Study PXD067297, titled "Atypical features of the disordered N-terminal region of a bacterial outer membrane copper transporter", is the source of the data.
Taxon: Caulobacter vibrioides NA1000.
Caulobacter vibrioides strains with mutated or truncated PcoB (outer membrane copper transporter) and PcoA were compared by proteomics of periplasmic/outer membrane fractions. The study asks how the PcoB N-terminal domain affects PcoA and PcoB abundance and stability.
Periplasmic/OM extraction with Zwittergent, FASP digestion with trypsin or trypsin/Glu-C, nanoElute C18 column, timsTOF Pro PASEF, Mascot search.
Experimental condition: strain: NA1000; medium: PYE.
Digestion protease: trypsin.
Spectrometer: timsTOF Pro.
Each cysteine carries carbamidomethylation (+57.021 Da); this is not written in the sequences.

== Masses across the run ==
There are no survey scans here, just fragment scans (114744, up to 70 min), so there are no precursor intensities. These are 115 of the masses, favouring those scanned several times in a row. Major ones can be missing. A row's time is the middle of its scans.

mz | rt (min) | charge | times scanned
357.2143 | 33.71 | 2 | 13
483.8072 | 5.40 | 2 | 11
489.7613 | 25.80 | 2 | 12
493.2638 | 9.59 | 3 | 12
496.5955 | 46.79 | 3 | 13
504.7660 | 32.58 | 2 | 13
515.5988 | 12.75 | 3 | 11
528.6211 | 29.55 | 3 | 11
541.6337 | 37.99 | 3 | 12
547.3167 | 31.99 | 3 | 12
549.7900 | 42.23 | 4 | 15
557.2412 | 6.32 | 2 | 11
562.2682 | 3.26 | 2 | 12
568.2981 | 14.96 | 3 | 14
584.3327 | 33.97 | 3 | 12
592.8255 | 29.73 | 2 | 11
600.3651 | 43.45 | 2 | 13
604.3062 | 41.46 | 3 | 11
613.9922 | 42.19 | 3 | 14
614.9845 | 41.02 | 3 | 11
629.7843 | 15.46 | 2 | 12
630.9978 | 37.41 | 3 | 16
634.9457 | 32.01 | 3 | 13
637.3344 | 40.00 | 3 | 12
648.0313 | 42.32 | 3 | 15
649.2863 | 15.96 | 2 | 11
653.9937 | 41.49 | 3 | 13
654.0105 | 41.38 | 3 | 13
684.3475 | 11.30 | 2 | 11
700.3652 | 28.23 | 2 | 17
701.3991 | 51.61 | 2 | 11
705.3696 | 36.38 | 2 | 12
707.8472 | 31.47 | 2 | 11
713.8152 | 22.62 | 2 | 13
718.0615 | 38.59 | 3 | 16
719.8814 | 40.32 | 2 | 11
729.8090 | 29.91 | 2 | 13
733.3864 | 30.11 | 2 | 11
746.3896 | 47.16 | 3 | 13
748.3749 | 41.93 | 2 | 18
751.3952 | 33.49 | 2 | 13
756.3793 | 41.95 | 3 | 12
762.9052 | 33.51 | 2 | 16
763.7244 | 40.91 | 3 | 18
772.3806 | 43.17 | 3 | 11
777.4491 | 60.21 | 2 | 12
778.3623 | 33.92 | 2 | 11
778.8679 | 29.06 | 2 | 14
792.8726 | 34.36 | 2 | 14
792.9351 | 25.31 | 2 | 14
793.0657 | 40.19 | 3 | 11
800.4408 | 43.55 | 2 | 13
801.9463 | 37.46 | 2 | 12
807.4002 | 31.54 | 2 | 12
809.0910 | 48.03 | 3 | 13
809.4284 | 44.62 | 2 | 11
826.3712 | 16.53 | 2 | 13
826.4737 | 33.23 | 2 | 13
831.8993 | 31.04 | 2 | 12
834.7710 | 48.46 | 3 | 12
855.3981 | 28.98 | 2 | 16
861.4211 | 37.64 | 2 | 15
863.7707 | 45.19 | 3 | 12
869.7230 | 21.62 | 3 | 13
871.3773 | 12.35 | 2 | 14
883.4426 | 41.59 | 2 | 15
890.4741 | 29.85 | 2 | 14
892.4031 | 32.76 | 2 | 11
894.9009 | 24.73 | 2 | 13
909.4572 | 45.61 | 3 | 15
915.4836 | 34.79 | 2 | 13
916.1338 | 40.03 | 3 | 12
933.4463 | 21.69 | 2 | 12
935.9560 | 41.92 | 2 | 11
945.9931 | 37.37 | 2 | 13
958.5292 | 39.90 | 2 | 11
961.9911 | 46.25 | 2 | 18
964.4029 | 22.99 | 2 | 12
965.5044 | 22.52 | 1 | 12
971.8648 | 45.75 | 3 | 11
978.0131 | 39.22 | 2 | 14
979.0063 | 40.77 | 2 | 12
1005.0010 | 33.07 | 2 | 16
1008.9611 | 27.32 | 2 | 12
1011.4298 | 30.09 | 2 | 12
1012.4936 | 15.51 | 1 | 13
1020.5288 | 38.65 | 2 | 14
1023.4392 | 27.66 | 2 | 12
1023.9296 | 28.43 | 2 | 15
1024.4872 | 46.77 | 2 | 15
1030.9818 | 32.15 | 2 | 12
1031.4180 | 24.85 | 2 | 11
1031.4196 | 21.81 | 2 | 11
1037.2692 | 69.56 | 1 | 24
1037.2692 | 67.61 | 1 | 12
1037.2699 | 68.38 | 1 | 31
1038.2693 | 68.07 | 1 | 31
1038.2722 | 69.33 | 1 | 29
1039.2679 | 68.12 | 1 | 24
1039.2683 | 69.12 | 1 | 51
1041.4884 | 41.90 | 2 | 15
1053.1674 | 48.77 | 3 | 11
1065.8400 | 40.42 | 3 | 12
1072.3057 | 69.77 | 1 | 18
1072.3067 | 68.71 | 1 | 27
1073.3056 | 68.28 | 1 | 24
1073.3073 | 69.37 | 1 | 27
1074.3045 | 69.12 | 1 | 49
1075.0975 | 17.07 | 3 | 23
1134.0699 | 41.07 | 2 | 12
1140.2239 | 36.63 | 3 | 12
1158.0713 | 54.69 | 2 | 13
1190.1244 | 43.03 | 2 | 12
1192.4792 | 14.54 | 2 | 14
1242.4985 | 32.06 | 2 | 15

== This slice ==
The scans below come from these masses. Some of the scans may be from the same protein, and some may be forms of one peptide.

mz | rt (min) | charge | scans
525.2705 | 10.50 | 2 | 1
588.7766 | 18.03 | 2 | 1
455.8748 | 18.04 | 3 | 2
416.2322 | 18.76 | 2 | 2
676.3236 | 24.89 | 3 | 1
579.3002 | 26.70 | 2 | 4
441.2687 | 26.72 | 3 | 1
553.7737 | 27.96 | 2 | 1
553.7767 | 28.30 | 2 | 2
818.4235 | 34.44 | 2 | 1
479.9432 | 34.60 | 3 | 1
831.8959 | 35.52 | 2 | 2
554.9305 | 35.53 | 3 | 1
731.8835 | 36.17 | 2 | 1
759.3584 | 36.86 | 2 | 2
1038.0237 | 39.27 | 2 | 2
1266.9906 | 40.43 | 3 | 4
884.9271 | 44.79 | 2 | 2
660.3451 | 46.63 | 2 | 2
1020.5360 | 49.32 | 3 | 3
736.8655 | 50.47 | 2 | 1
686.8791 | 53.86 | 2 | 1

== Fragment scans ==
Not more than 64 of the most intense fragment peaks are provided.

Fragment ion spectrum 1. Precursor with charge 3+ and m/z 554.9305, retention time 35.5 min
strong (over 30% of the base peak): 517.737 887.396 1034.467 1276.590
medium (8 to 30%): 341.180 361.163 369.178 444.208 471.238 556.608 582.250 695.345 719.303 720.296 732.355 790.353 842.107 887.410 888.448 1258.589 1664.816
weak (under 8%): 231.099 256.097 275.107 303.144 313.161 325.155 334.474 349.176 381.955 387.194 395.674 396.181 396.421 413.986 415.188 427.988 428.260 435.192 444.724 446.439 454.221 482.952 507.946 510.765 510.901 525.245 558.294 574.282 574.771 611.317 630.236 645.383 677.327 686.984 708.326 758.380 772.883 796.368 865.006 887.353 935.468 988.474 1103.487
Assigned peaks: 582.250: y4, 719.303: y5 +H, 790.353: y6 +A, 395.674: y6 2+, 887.396: y7 +P, 444.208: y7 2+, 1034.467: y8 +F, 517.737: y8 2+, 574.282: y9 2+ +I, 1276.590: y10 +E, 695.345: y11 2+ +I, 387.194: b4, 435.192: y7-H2O 2+, 1258.589: y10-H2O, 256.097: b3-H2O, 369.178: b4-H2O, 758.380: b7-H2O
Likeliest peptide: GDTIEIFPAHYEDR [near certain]

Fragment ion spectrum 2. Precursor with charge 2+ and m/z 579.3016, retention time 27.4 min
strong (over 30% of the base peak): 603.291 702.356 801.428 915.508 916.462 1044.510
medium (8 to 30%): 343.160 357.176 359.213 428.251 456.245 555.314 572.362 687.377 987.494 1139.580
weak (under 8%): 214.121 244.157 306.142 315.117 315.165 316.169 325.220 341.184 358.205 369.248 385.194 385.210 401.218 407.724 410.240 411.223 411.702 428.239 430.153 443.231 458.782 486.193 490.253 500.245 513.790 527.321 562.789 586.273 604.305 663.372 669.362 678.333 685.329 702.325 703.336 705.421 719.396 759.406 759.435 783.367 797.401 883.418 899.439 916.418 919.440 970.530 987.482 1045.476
Assigned peaks: 358.205: y3 +NPK, 603.291: y5 +NM, 702.356: y6 +V, 801.428: y7 +V, 401.218: y7 2+, 916.462: y8 +D, 987.494: y9 +A, 1044.510: y10 +G, 357.176: b4, 456.245: b5 +V, 555.314: b6 +V, 669.362: b7 +N, 341.184: y3-NH3, 586.273: y5-NH3, 685.329: y6-NH3, 899.439: y8-NH3, 783.367: b8-NH3, 428.251: a5, 527.321: a6, 343.160: int(GADV), 385.210: int(ADVV)
Likeliest peptide: LGADVVNMNPK [near certain]

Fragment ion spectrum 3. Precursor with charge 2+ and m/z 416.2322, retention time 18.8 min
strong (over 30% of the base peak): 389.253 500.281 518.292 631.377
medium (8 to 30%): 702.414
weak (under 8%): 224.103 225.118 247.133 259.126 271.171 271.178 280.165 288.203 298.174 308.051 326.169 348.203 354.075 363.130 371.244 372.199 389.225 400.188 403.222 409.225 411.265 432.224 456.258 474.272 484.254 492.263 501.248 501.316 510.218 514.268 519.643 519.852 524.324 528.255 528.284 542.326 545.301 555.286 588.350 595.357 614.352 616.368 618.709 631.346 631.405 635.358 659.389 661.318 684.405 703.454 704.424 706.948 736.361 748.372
Assigned peaks: 288.203: y2 +IR, 389.253: y3 +T, 518.292: y4 +E, 631.377: y5 +I, 702.414: y6 +A, 271.178: y2-NH3, 371.244: y3-H2O, 500.281: y4-H2O, 614.352: y5-NH3, 684.405: y6-H2O
Likeliest peptide: EAIETIR [near certain]

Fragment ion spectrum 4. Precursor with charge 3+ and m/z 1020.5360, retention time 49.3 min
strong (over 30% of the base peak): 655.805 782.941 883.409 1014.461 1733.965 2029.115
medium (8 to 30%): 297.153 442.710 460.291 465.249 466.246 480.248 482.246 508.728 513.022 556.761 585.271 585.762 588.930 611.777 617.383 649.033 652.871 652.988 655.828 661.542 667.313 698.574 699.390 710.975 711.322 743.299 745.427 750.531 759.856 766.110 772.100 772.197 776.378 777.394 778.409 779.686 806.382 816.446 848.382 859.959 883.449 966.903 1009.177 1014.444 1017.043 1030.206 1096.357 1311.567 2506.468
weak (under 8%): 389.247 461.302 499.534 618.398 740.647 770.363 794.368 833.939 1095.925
Assigned peaks: none
Likeliest peptide: none found

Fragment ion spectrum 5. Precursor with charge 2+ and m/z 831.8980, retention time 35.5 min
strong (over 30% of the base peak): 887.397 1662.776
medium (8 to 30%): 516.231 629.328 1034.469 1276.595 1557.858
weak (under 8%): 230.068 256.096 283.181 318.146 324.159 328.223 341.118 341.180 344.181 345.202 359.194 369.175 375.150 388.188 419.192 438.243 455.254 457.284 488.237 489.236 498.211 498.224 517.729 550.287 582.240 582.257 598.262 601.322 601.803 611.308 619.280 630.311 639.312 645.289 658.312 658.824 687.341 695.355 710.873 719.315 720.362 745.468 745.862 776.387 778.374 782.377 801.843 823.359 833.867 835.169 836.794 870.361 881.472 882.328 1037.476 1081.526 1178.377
The same neutral mass as scan 1, at another charge and at about the same time. The peaks in common include that scan's y4, y5, y7, y8, y8 2+, y10 and y11 2+.
Assigned peaks: 419.192: y3 +EDR, 582.257: y4 +Y, 719.315: y5 +H, 887.397: y7 +PA, 1034.469: y8 +F, 517.729: y8 2+, 1276.595: y10 +EI, 695.355: y11 2+ +I, 745.862: y12 2+ +T, 516.231: b5, 776.387: b7 +IF, 1081.526: b10 +PAH, 870.361: y7-NH3, 256.096: b3-H2O, 369.175: b4-H2O, 498.224: b5-H2O, 611.308: b6-H2O, 488.237: a5, 1662.776: parent, 344.181: int(TIE), 598.262: int(PAHYE)
Likeliest peptide: GDTIEIFPAHYEDR [very likely]

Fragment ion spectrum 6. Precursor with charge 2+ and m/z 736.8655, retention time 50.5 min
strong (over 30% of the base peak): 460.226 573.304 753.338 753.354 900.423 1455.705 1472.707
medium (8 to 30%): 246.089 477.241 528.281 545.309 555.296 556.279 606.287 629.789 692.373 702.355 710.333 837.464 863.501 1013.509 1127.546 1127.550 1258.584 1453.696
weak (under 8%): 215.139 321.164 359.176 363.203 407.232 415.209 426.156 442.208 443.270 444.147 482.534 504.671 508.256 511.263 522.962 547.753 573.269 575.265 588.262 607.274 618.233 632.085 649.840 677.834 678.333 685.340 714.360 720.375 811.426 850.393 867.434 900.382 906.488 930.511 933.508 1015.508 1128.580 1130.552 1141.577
Assigned peaks: 363.203: y3 +STR, 477.241: y4 +N, 606.287: y5 +E, 753.354: y6 +F, 900.423: y7 +F, 1013.509: y8 +L, 1127.550: y9 +N, 1258.584: y10 +M, 629.789: y10 2+, 215.139: b2 +TL, 460.226: b4 +MN, 573.304: b5 +L, 720.375: b6 +F, 867.434: b7 +F, 588.262: y5-H2O, 677.834: y11-NH3 2+, 442.208: b4-H2O, 555.296: b5-H2O, 556.279: b5-NH3, 702.355: b6-H2O, 545.309: a5, 246.089: int(MN), 359.176: int(LMN), 678.333: y11-NH3 2+ M+1
Likeliest peptide: TLMNLFFENSTR [near certain]

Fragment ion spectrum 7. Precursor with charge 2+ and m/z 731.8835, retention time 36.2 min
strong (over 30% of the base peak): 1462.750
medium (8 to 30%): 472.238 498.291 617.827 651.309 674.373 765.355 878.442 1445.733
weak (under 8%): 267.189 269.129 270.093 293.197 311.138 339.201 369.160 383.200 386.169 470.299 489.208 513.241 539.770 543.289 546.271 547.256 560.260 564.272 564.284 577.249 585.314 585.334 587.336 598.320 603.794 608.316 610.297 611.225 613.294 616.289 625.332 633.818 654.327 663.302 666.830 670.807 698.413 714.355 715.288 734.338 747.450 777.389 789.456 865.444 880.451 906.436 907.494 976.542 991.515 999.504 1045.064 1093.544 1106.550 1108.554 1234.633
Assigned peaks: 564.272: y4, 651.309: y5 +S, 765.355: y6 +N, 878.442: y7 +L, 991.515: y8 +I, 1106.550: y9 +D, 1234.633: y10 +K, 617.827: y10 2+, 674.373: y11 2+ +I, 472.238: b4, 585.334: b5 +I, 698.413: b6 +L, 546.271: y4-H2O, 547.256: y4-NH3, 339.201: b3-H2O, 1462.750: parent, 470.299: int(IKDI)
Likeliest peptide: DIKDILNSPYER [near certain]

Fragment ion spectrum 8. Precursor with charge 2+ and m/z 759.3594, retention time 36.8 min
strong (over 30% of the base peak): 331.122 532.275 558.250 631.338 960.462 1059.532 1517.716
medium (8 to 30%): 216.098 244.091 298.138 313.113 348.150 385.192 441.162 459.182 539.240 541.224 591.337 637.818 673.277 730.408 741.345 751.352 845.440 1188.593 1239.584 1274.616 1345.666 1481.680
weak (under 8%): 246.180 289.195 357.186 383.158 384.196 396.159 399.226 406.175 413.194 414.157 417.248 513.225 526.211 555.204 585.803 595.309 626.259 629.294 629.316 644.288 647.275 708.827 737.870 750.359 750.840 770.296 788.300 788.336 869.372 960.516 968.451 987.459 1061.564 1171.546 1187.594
Assigned peaks: 417.248: y3 +EIR, 532.275: y4 +D, 631.338: y5 +V, 730.408: y6 +V, 845.440: y7 +D, 960.462: y8 +D, 1059.532: y9 +V, 1187.594: y10 +Q, 1274.616: y11 +S, 637.818: y11 2+, 1345.666: y12 +A, 244.091: b3 +DGA, 331.122: b4 +S, 459.182: b5 +Q, 558.250: b6 +V, 673.277: b7 +D, 788.300: b8 +D, 629.294: y11-NH3 2+, 313.113: b4-H2O, 541.224: b6-NH3, 770.296: b8-H2O, 869.372: b9-H2O, 216.098: a3, 750.359: parent-H2O 2+, 750.840: parent-NH3 2+, 1188.593: y10 M+1
Likeliest peptide: DGASQVDDVVDEIR [near certain]

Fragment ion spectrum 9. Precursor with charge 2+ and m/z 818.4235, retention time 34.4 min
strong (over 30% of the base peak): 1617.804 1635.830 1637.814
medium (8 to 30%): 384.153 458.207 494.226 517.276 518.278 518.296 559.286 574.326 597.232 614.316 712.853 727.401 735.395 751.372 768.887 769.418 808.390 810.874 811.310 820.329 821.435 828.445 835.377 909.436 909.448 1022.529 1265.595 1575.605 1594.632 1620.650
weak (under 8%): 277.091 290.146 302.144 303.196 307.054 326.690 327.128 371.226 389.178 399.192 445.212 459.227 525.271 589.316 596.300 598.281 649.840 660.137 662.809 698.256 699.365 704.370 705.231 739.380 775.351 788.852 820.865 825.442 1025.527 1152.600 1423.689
Assigned peaks: 290.146: y2 +DR, 517.276: y5 +GGI, 751.372: y7 +YA, 808.390: y8 +G, 909.448: y9 +T, 1022.529: y10 +L, 1265.595: y13 +DGA, 1423.689: y15 +GT, 768.887: y16 2+ +I, 371.226: b4, 614.316: b7 +DGA, 727.401: b8 +L, 828.445: b9 +T, 525.271: b6-H2O, 596.300: b7-H2O, 1635.830: parent
Likeliest peptide: VIGTDGALTGYAGGIDR [near certain]

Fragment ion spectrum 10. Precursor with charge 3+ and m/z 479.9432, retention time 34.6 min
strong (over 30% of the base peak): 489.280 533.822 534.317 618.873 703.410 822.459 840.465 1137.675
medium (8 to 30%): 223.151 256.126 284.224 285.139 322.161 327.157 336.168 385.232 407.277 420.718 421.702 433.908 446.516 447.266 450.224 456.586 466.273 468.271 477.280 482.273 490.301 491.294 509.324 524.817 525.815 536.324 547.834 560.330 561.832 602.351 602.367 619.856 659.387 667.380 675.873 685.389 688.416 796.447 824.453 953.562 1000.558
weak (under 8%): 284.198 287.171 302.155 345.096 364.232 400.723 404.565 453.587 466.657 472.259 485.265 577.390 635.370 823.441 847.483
Assigned peaks: 489.280: y5, 602.367: y6 +L, 703.410: y7 +T, 840.465: y8 +H, 953.562: y9 +L, 477.280: y9 2+, 533.822: y10 2+ +L, 1137.675: y11 +A, 618.873: y12 2+ +V, 485.265: b5, 472.259: y5-NH3, 685.389: y7-H2O, 822.459: y8-H2O, 823.441: y8-NH3, 468.271: y9-H2O 2+, 524.817: y10-H2O 2+, 560.330: y11-H2O 2+, 667.380: y13-NH3 2+, 466.273: b9-H2O 2+, 284.198: int(VAL), 364.232: int(LLH)
Likeliest peptide: SNVALLHTLGASVR [near certain]

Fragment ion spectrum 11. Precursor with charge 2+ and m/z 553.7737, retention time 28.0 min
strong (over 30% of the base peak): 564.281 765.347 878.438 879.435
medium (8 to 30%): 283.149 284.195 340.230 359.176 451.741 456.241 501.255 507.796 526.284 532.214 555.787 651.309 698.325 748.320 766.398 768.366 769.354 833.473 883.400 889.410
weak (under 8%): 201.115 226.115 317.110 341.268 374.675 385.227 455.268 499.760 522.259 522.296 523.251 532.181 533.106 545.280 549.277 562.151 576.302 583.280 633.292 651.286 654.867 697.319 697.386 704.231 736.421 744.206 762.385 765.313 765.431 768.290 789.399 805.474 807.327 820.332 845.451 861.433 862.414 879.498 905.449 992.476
Against scan 7, the neutral mass is about 356.22 Da lighter. The peaks in common include that scan's y4, y5, y6 and y7.
Assigned peaks: 564.281: y4, 651.309: y5 +S, 765.347: y6 +N, 878.438: y7 +L, 456.241: b4, 633.292: y5-H2O, 748.320: y6-NH3
Likeliest peptide: DILNSPYER [near certain]

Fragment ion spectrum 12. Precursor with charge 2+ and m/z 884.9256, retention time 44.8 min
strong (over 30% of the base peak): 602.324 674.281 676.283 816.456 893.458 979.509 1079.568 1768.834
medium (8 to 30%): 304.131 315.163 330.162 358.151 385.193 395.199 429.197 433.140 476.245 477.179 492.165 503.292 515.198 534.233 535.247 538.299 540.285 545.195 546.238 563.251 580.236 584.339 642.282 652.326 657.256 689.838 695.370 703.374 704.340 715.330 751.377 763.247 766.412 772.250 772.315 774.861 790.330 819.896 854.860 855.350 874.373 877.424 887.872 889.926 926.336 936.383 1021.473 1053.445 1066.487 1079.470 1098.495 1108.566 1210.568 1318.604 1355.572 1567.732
Assigned peaks: 602.324: y5, 703.374: y6 +T, 816.456: y7 +L, 979.509: y8 +Y, 1108.566: y9 +E, 790.330: b7, 1066.487: b9 +YL, 772.315: b7-H2O, 304.131: a3, 1768.834: parent
Likeliest peptide: MAEDLTEYLTEQGIR [very likely]

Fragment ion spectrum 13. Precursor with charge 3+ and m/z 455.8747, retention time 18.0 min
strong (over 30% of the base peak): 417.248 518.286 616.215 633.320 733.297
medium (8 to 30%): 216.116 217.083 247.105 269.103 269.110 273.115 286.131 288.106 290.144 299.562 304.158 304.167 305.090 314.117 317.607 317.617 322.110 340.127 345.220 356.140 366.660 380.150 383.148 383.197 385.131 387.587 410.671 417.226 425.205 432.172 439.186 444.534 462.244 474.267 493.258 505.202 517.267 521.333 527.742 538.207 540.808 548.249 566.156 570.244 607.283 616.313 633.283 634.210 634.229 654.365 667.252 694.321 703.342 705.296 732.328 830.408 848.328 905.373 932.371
Assigned peaks: 304.158: y2 +ER, 417.248: y3 +I, 518.286: y4 +T, 633.320: y5 +D, 432.172: b3 +YMH, 634.229: b5 +SD, 317.617: b5 2+, 733.297: b6 +V, 848.328: b7 +D, 527.742: y9-NH3 2+, 616.215: b5-H2O, 340.127: int(HSD), 356.140: int(MHS)
Likeliest peptide: YMHSDVDTIER [near certain]

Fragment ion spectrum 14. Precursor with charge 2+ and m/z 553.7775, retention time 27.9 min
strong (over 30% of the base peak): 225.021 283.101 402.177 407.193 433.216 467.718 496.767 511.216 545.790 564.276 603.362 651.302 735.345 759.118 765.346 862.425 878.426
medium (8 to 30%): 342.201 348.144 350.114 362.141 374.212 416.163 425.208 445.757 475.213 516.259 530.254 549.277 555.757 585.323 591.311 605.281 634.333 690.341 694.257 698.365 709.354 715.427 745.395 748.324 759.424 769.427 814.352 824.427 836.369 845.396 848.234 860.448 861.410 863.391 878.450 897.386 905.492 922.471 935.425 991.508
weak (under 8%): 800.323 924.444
The same precursor as scan 11 and at about the same time. Shared peaks include scan 11's y4, y5, y6 and y7.
Assigned peaks: 564.276: y4, 651.302: y5 +S, 765.346: y6 +N, 878.426: y7 +L, 991.508: y8 +I, 342.201: b3 +DIL, 748.324: y6-NH3, 861.410: y7-NH3
Likeliest peptide: DILNSPYER [near certain]

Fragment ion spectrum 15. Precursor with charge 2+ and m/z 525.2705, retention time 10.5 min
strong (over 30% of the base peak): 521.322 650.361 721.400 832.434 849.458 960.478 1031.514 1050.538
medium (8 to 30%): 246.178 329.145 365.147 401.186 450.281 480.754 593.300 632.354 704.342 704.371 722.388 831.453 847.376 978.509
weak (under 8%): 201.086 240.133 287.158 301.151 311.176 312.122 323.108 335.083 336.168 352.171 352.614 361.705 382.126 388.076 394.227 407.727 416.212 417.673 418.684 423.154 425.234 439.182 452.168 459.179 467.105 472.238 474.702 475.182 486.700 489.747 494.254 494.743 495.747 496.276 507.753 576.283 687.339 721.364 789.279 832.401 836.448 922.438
Assigned peaks: 450.281: y3 +FRK, 521.322: y4 +A, 650.361: y5 +E, 721.400: y6 +A, 849.458: y7 +Q, 425.234: y7 2+, 978.509: y8 +E, 489.747: y8 2+, 201.086: b2 +AE, 329.145: b3 +Q, 632.354: y5-H2O, 704.371: y6-NH3, 831.453: y7-H2O, 832.434: y7-NH3, 960.478: y8-H2O, 480.754: y8-H2O 2+, 312.122: b3-NH3, 301.151: a3
Likeliest peptide: AEQAEAFRK [near certain]

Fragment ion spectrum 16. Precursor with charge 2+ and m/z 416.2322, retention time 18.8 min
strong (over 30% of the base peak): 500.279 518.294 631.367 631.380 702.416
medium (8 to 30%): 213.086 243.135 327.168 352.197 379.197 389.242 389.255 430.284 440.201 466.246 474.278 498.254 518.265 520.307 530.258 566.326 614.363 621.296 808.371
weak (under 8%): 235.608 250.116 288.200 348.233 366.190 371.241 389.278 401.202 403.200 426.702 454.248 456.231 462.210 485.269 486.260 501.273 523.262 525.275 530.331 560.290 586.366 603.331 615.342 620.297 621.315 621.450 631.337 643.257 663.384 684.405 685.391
Same precursor as scan 3 and at about the same time. Shared peaks include that scan's y2, y3, y4, y5 and y6.
Assigned peaks: 288.200: y2 +IR, 389.255: y3 +T, 518.294: y4 +E, 631.380: y5 +I, 702.416: y6 +A, 371.241: y3-H2O, 500.279: y4-H2O, 501.273: y4-NH3, 684.405: y6-H2O, 685.391: y6-NH3, 243.135: int(IE)
Likeliest peptide: EAIETIR [near certain]

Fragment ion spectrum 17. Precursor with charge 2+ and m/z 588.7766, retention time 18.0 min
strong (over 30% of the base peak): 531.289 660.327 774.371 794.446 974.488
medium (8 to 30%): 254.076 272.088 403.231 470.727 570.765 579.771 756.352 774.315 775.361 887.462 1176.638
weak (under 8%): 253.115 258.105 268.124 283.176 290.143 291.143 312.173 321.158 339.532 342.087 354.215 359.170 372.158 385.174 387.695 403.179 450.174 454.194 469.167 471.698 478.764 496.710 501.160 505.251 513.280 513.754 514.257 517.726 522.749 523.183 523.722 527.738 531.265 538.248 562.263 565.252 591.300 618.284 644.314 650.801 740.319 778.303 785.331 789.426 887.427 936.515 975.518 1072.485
Assigned peaks: 290.143: y2 +DR, 403.231: y3 +I, 531.289: y4 +Q, 660.327: y5 +E, 774.371: y6 +N, 387.695: y6 2+, 887.462: y7 +I, 974.488: y8 +S, 531.265: y9 2+ +S, 403.179: b4, 774.315: b7 +NEQ, 887.427: b8 +I, 513.280: y4-H2O, 514.257: y4-NH3, 756.352: y6-H2O, 522.749: y9-NH3 2+, 272.088: b3-H2O, 385.174: b4-H2O, 579.771: parent-H2O 2+
Likeliest peptide: DSSINEQIDR [near certain]

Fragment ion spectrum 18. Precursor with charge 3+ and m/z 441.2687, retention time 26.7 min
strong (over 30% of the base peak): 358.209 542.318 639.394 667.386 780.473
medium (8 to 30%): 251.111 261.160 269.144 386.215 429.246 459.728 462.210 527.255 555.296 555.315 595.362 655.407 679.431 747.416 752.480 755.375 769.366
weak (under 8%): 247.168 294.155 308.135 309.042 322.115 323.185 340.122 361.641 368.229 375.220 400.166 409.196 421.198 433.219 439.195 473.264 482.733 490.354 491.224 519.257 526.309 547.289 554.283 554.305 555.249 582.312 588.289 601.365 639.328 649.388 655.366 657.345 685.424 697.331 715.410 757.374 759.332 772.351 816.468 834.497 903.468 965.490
Assigned peaks: 358.209: y3 +PNK, 429.246: y4 +A, 386.215: b3 +TQR, 554.305: b5 +PA, 667.386: b6 +L, 780.473: b7 +I, 269.144: b5-NH3 2+, 526.309: a5, 639.394: a6, 752.480: a7
Likeliest peptide: TQRPALILAPNK [near certain]

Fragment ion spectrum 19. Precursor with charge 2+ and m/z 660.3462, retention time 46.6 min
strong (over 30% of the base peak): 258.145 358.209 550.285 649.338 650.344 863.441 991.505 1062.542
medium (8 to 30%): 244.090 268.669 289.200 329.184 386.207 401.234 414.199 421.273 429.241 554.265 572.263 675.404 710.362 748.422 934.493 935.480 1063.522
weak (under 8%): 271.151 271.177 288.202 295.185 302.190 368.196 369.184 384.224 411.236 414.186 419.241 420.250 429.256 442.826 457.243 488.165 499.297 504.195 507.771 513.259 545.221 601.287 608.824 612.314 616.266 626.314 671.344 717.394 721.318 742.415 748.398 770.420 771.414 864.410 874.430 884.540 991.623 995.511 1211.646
Assigned peaks: 288.202: y2 +LR, 419.241: y3 +M, 550.285: y4 +M, 748.422: y6 +VV, 863.441: y7 +D, 934.493: y8 +A, 991.505: y9 +G, 1062.542: y10 +A, 258.145: b3 +SGL, 329.184: b4 +A, 386.207: b5 +G, 457.243: b6 +A, 572.263: b7 +D, 671.344: b8 +V, 271.177: y2-NH3, 401.234: y3-H2O, 368.196: b5-H2O, 554.265: b7-H2O, 358.209: a5
Likeliest peptide: SGLAGADVVMMLR [near certain]

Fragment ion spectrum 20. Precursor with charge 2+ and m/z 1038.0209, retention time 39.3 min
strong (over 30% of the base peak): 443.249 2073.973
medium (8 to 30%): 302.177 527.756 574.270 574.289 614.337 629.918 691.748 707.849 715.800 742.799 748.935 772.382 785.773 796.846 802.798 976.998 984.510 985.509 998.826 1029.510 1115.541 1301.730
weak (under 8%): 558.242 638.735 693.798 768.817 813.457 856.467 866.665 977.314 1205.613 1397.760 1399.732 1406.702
Assigned peaks: none
Likeliest peptide: none found

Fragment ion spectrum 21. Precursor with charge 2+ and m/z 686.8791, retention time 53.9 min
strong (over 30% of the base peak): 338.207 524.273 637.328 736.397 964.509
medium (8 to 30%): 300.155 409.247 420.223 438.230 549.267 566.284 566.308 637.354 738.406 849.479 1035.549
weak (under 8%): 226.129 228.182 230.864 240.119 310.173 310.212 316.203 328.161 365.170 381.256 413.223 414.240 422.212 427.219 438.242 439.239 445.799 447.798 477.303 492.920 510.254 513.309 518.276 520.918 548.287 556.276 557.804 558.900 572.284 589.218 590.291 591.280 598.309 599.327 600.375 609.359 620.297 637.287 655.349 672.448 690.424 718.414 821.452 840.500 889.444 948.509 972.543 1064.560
Assigned peaks: 310.173: y2 +YK, 438.230: y3 +Q, 637.328: y5 +AQ, 736.397: y6 +V, 849.479: y7 +L, 964.509: y8 +D, 1035.549: y9 +A, 518.276: y9 2+, 338.207: b3 +(-17.03)-QLI, 409.247: b4 +A, 524.273: b5 +D, 637.354: b6 +L, 420.223: y3-H2O, 549.267: y4-NH3, 620.297: y5-NH3, 566.308: y10-NH3 2+, 718.414: b7-H2O, 310.212: a3, 609.359: a6, 300.155: int(IAD), 328.161: int(AQQ)
Likeliest peptide: (-17.03)-QLIADLVAQQYK [near certain]

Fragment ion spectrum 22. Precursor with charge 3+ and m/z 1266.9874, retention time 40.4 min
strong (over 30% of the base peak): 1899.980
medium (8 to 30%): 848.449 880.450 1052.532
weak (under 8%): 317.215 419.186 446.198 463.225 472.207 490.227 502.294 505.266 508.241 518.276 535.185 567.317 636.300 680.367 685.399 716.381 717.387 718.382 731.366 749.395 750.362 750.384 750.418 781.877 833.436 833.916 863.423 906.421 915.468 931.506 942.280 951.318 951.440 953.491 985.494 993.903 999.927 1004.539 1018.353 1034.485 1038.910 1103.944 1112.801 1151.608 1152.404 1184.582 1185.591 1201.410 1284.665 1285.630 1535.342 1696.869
Assigned peaks: none
Likeliest peptide: no peptide assigned

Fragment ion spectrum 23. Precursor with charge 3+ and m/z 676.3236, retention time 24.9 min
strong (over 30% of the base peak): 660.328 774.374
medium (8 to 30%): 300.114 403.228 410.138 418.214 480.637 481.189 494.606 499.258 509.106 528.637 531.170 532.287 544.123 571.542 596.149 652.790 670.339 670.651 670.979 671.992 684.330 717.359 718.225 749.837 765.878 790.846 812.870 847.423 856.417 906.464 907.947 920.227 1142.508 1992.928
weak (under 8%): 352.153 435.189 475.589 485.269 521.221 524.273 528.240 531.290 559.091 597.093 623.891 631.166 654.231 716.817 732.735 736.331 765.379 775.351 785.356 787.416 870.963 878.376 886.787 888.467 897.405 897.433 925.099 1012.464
Compared with scan 17, this peptide measures about 850.41 Da heavier. The peaks in common include scan 17's y3, y4, y5 and y6.
Assigned peaks: 403.228: y3 +IDR, 531.290: y4 +Q, 660.328: y5 +E, 774.374: y6 +N, 717.359: y12 2+, 481.189: b4, 684.330: b12 2+, 812.870: b14 2+ +EQ, 765.379: y13-NH3 2+, 897.433: y15-NH3 2+, 300.114: b3-H2O, 670.651: parent-NH3 3+, 670.979: parent-NH3 3+ M+1, 765.878: y13-NH3 2+ M+1
Likeliest peptide: TDTYIEKDSSINEQIDR [very likely]

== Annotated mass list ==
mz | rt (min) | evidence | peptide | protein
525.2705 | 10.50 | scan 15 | AEQAEAFRK | uvrB
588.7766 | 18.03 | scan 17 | DSSINEQIDR | uvrB
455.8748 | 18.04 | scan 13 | YMHSDVDTIER | uvrB
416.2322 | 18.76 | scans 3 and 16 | EAIETIR | pyrB
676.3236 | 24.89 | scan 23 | TDTYIEKDSSINEQIDR | uvrB
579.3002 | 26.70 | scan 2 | LGADVVNMNPK | pyrB
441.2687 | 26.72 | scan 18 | TQRPALILAPNK | uvrB
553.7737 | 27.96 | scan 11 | DILNSPYER | uvrB
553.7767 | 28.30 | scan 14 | DILNSPYER | uvrB
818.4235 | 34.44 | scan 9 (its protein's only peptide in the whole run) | VIGTDGALTGYAGGIDR | Methylated-DNA--protein-cysteine methyltransferase (A0A0H3C4G3) (rests on one peptide)
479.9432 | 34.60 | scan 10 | SNVALLHTLGASVR | pyrB
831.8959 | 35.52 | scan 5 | GDTIEIFPAHYEDR | uvrB
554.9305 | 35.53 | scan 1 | GDTIEIFPAHYEDR | uvrB
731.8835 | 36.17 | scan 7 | DIKDILNSPYER | uvrB
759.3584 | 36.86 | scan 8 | DGASQVDDVVDEIR | uvrB
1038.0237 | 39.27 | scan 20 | unknown | -
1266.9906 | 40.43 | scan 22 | unknown | -
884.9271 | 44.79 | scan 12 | MAEDLTEYLTEQGIR | uvrB
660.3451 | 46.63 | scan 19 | SGLAGADVVMMLR | pyrB
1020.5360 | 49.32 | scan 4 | unknown | -
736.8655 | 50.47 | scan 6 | TLMNLFFENSTR | pyrB
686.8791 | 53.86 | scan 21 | (-17.03)-QLIADLVAQQYK | uvrB

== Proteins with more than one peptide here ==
- Scans 1, 5, 7, 8, 11, 12, 13, 14, 15, 17, 18, 21 and 23: 11 peptides of UvrABC system protein B (uvrB, A0A0H3CCA9). These scans cover residues 98-109, 147-163, 213-224, 239-252, 473-486, 504-518, 521-531, 638-649 and 738-746 of its 749 residues.
- Scans 2, 3, 6, 10, 16 and 19: 5 peptides of Aspartate carbamoyltransferase catalytic subunit (pyrB, Q9A5K4). These scans cover residues 11-17, 67-78, 90-100, 193-206 and 231-243 of its 332 residues.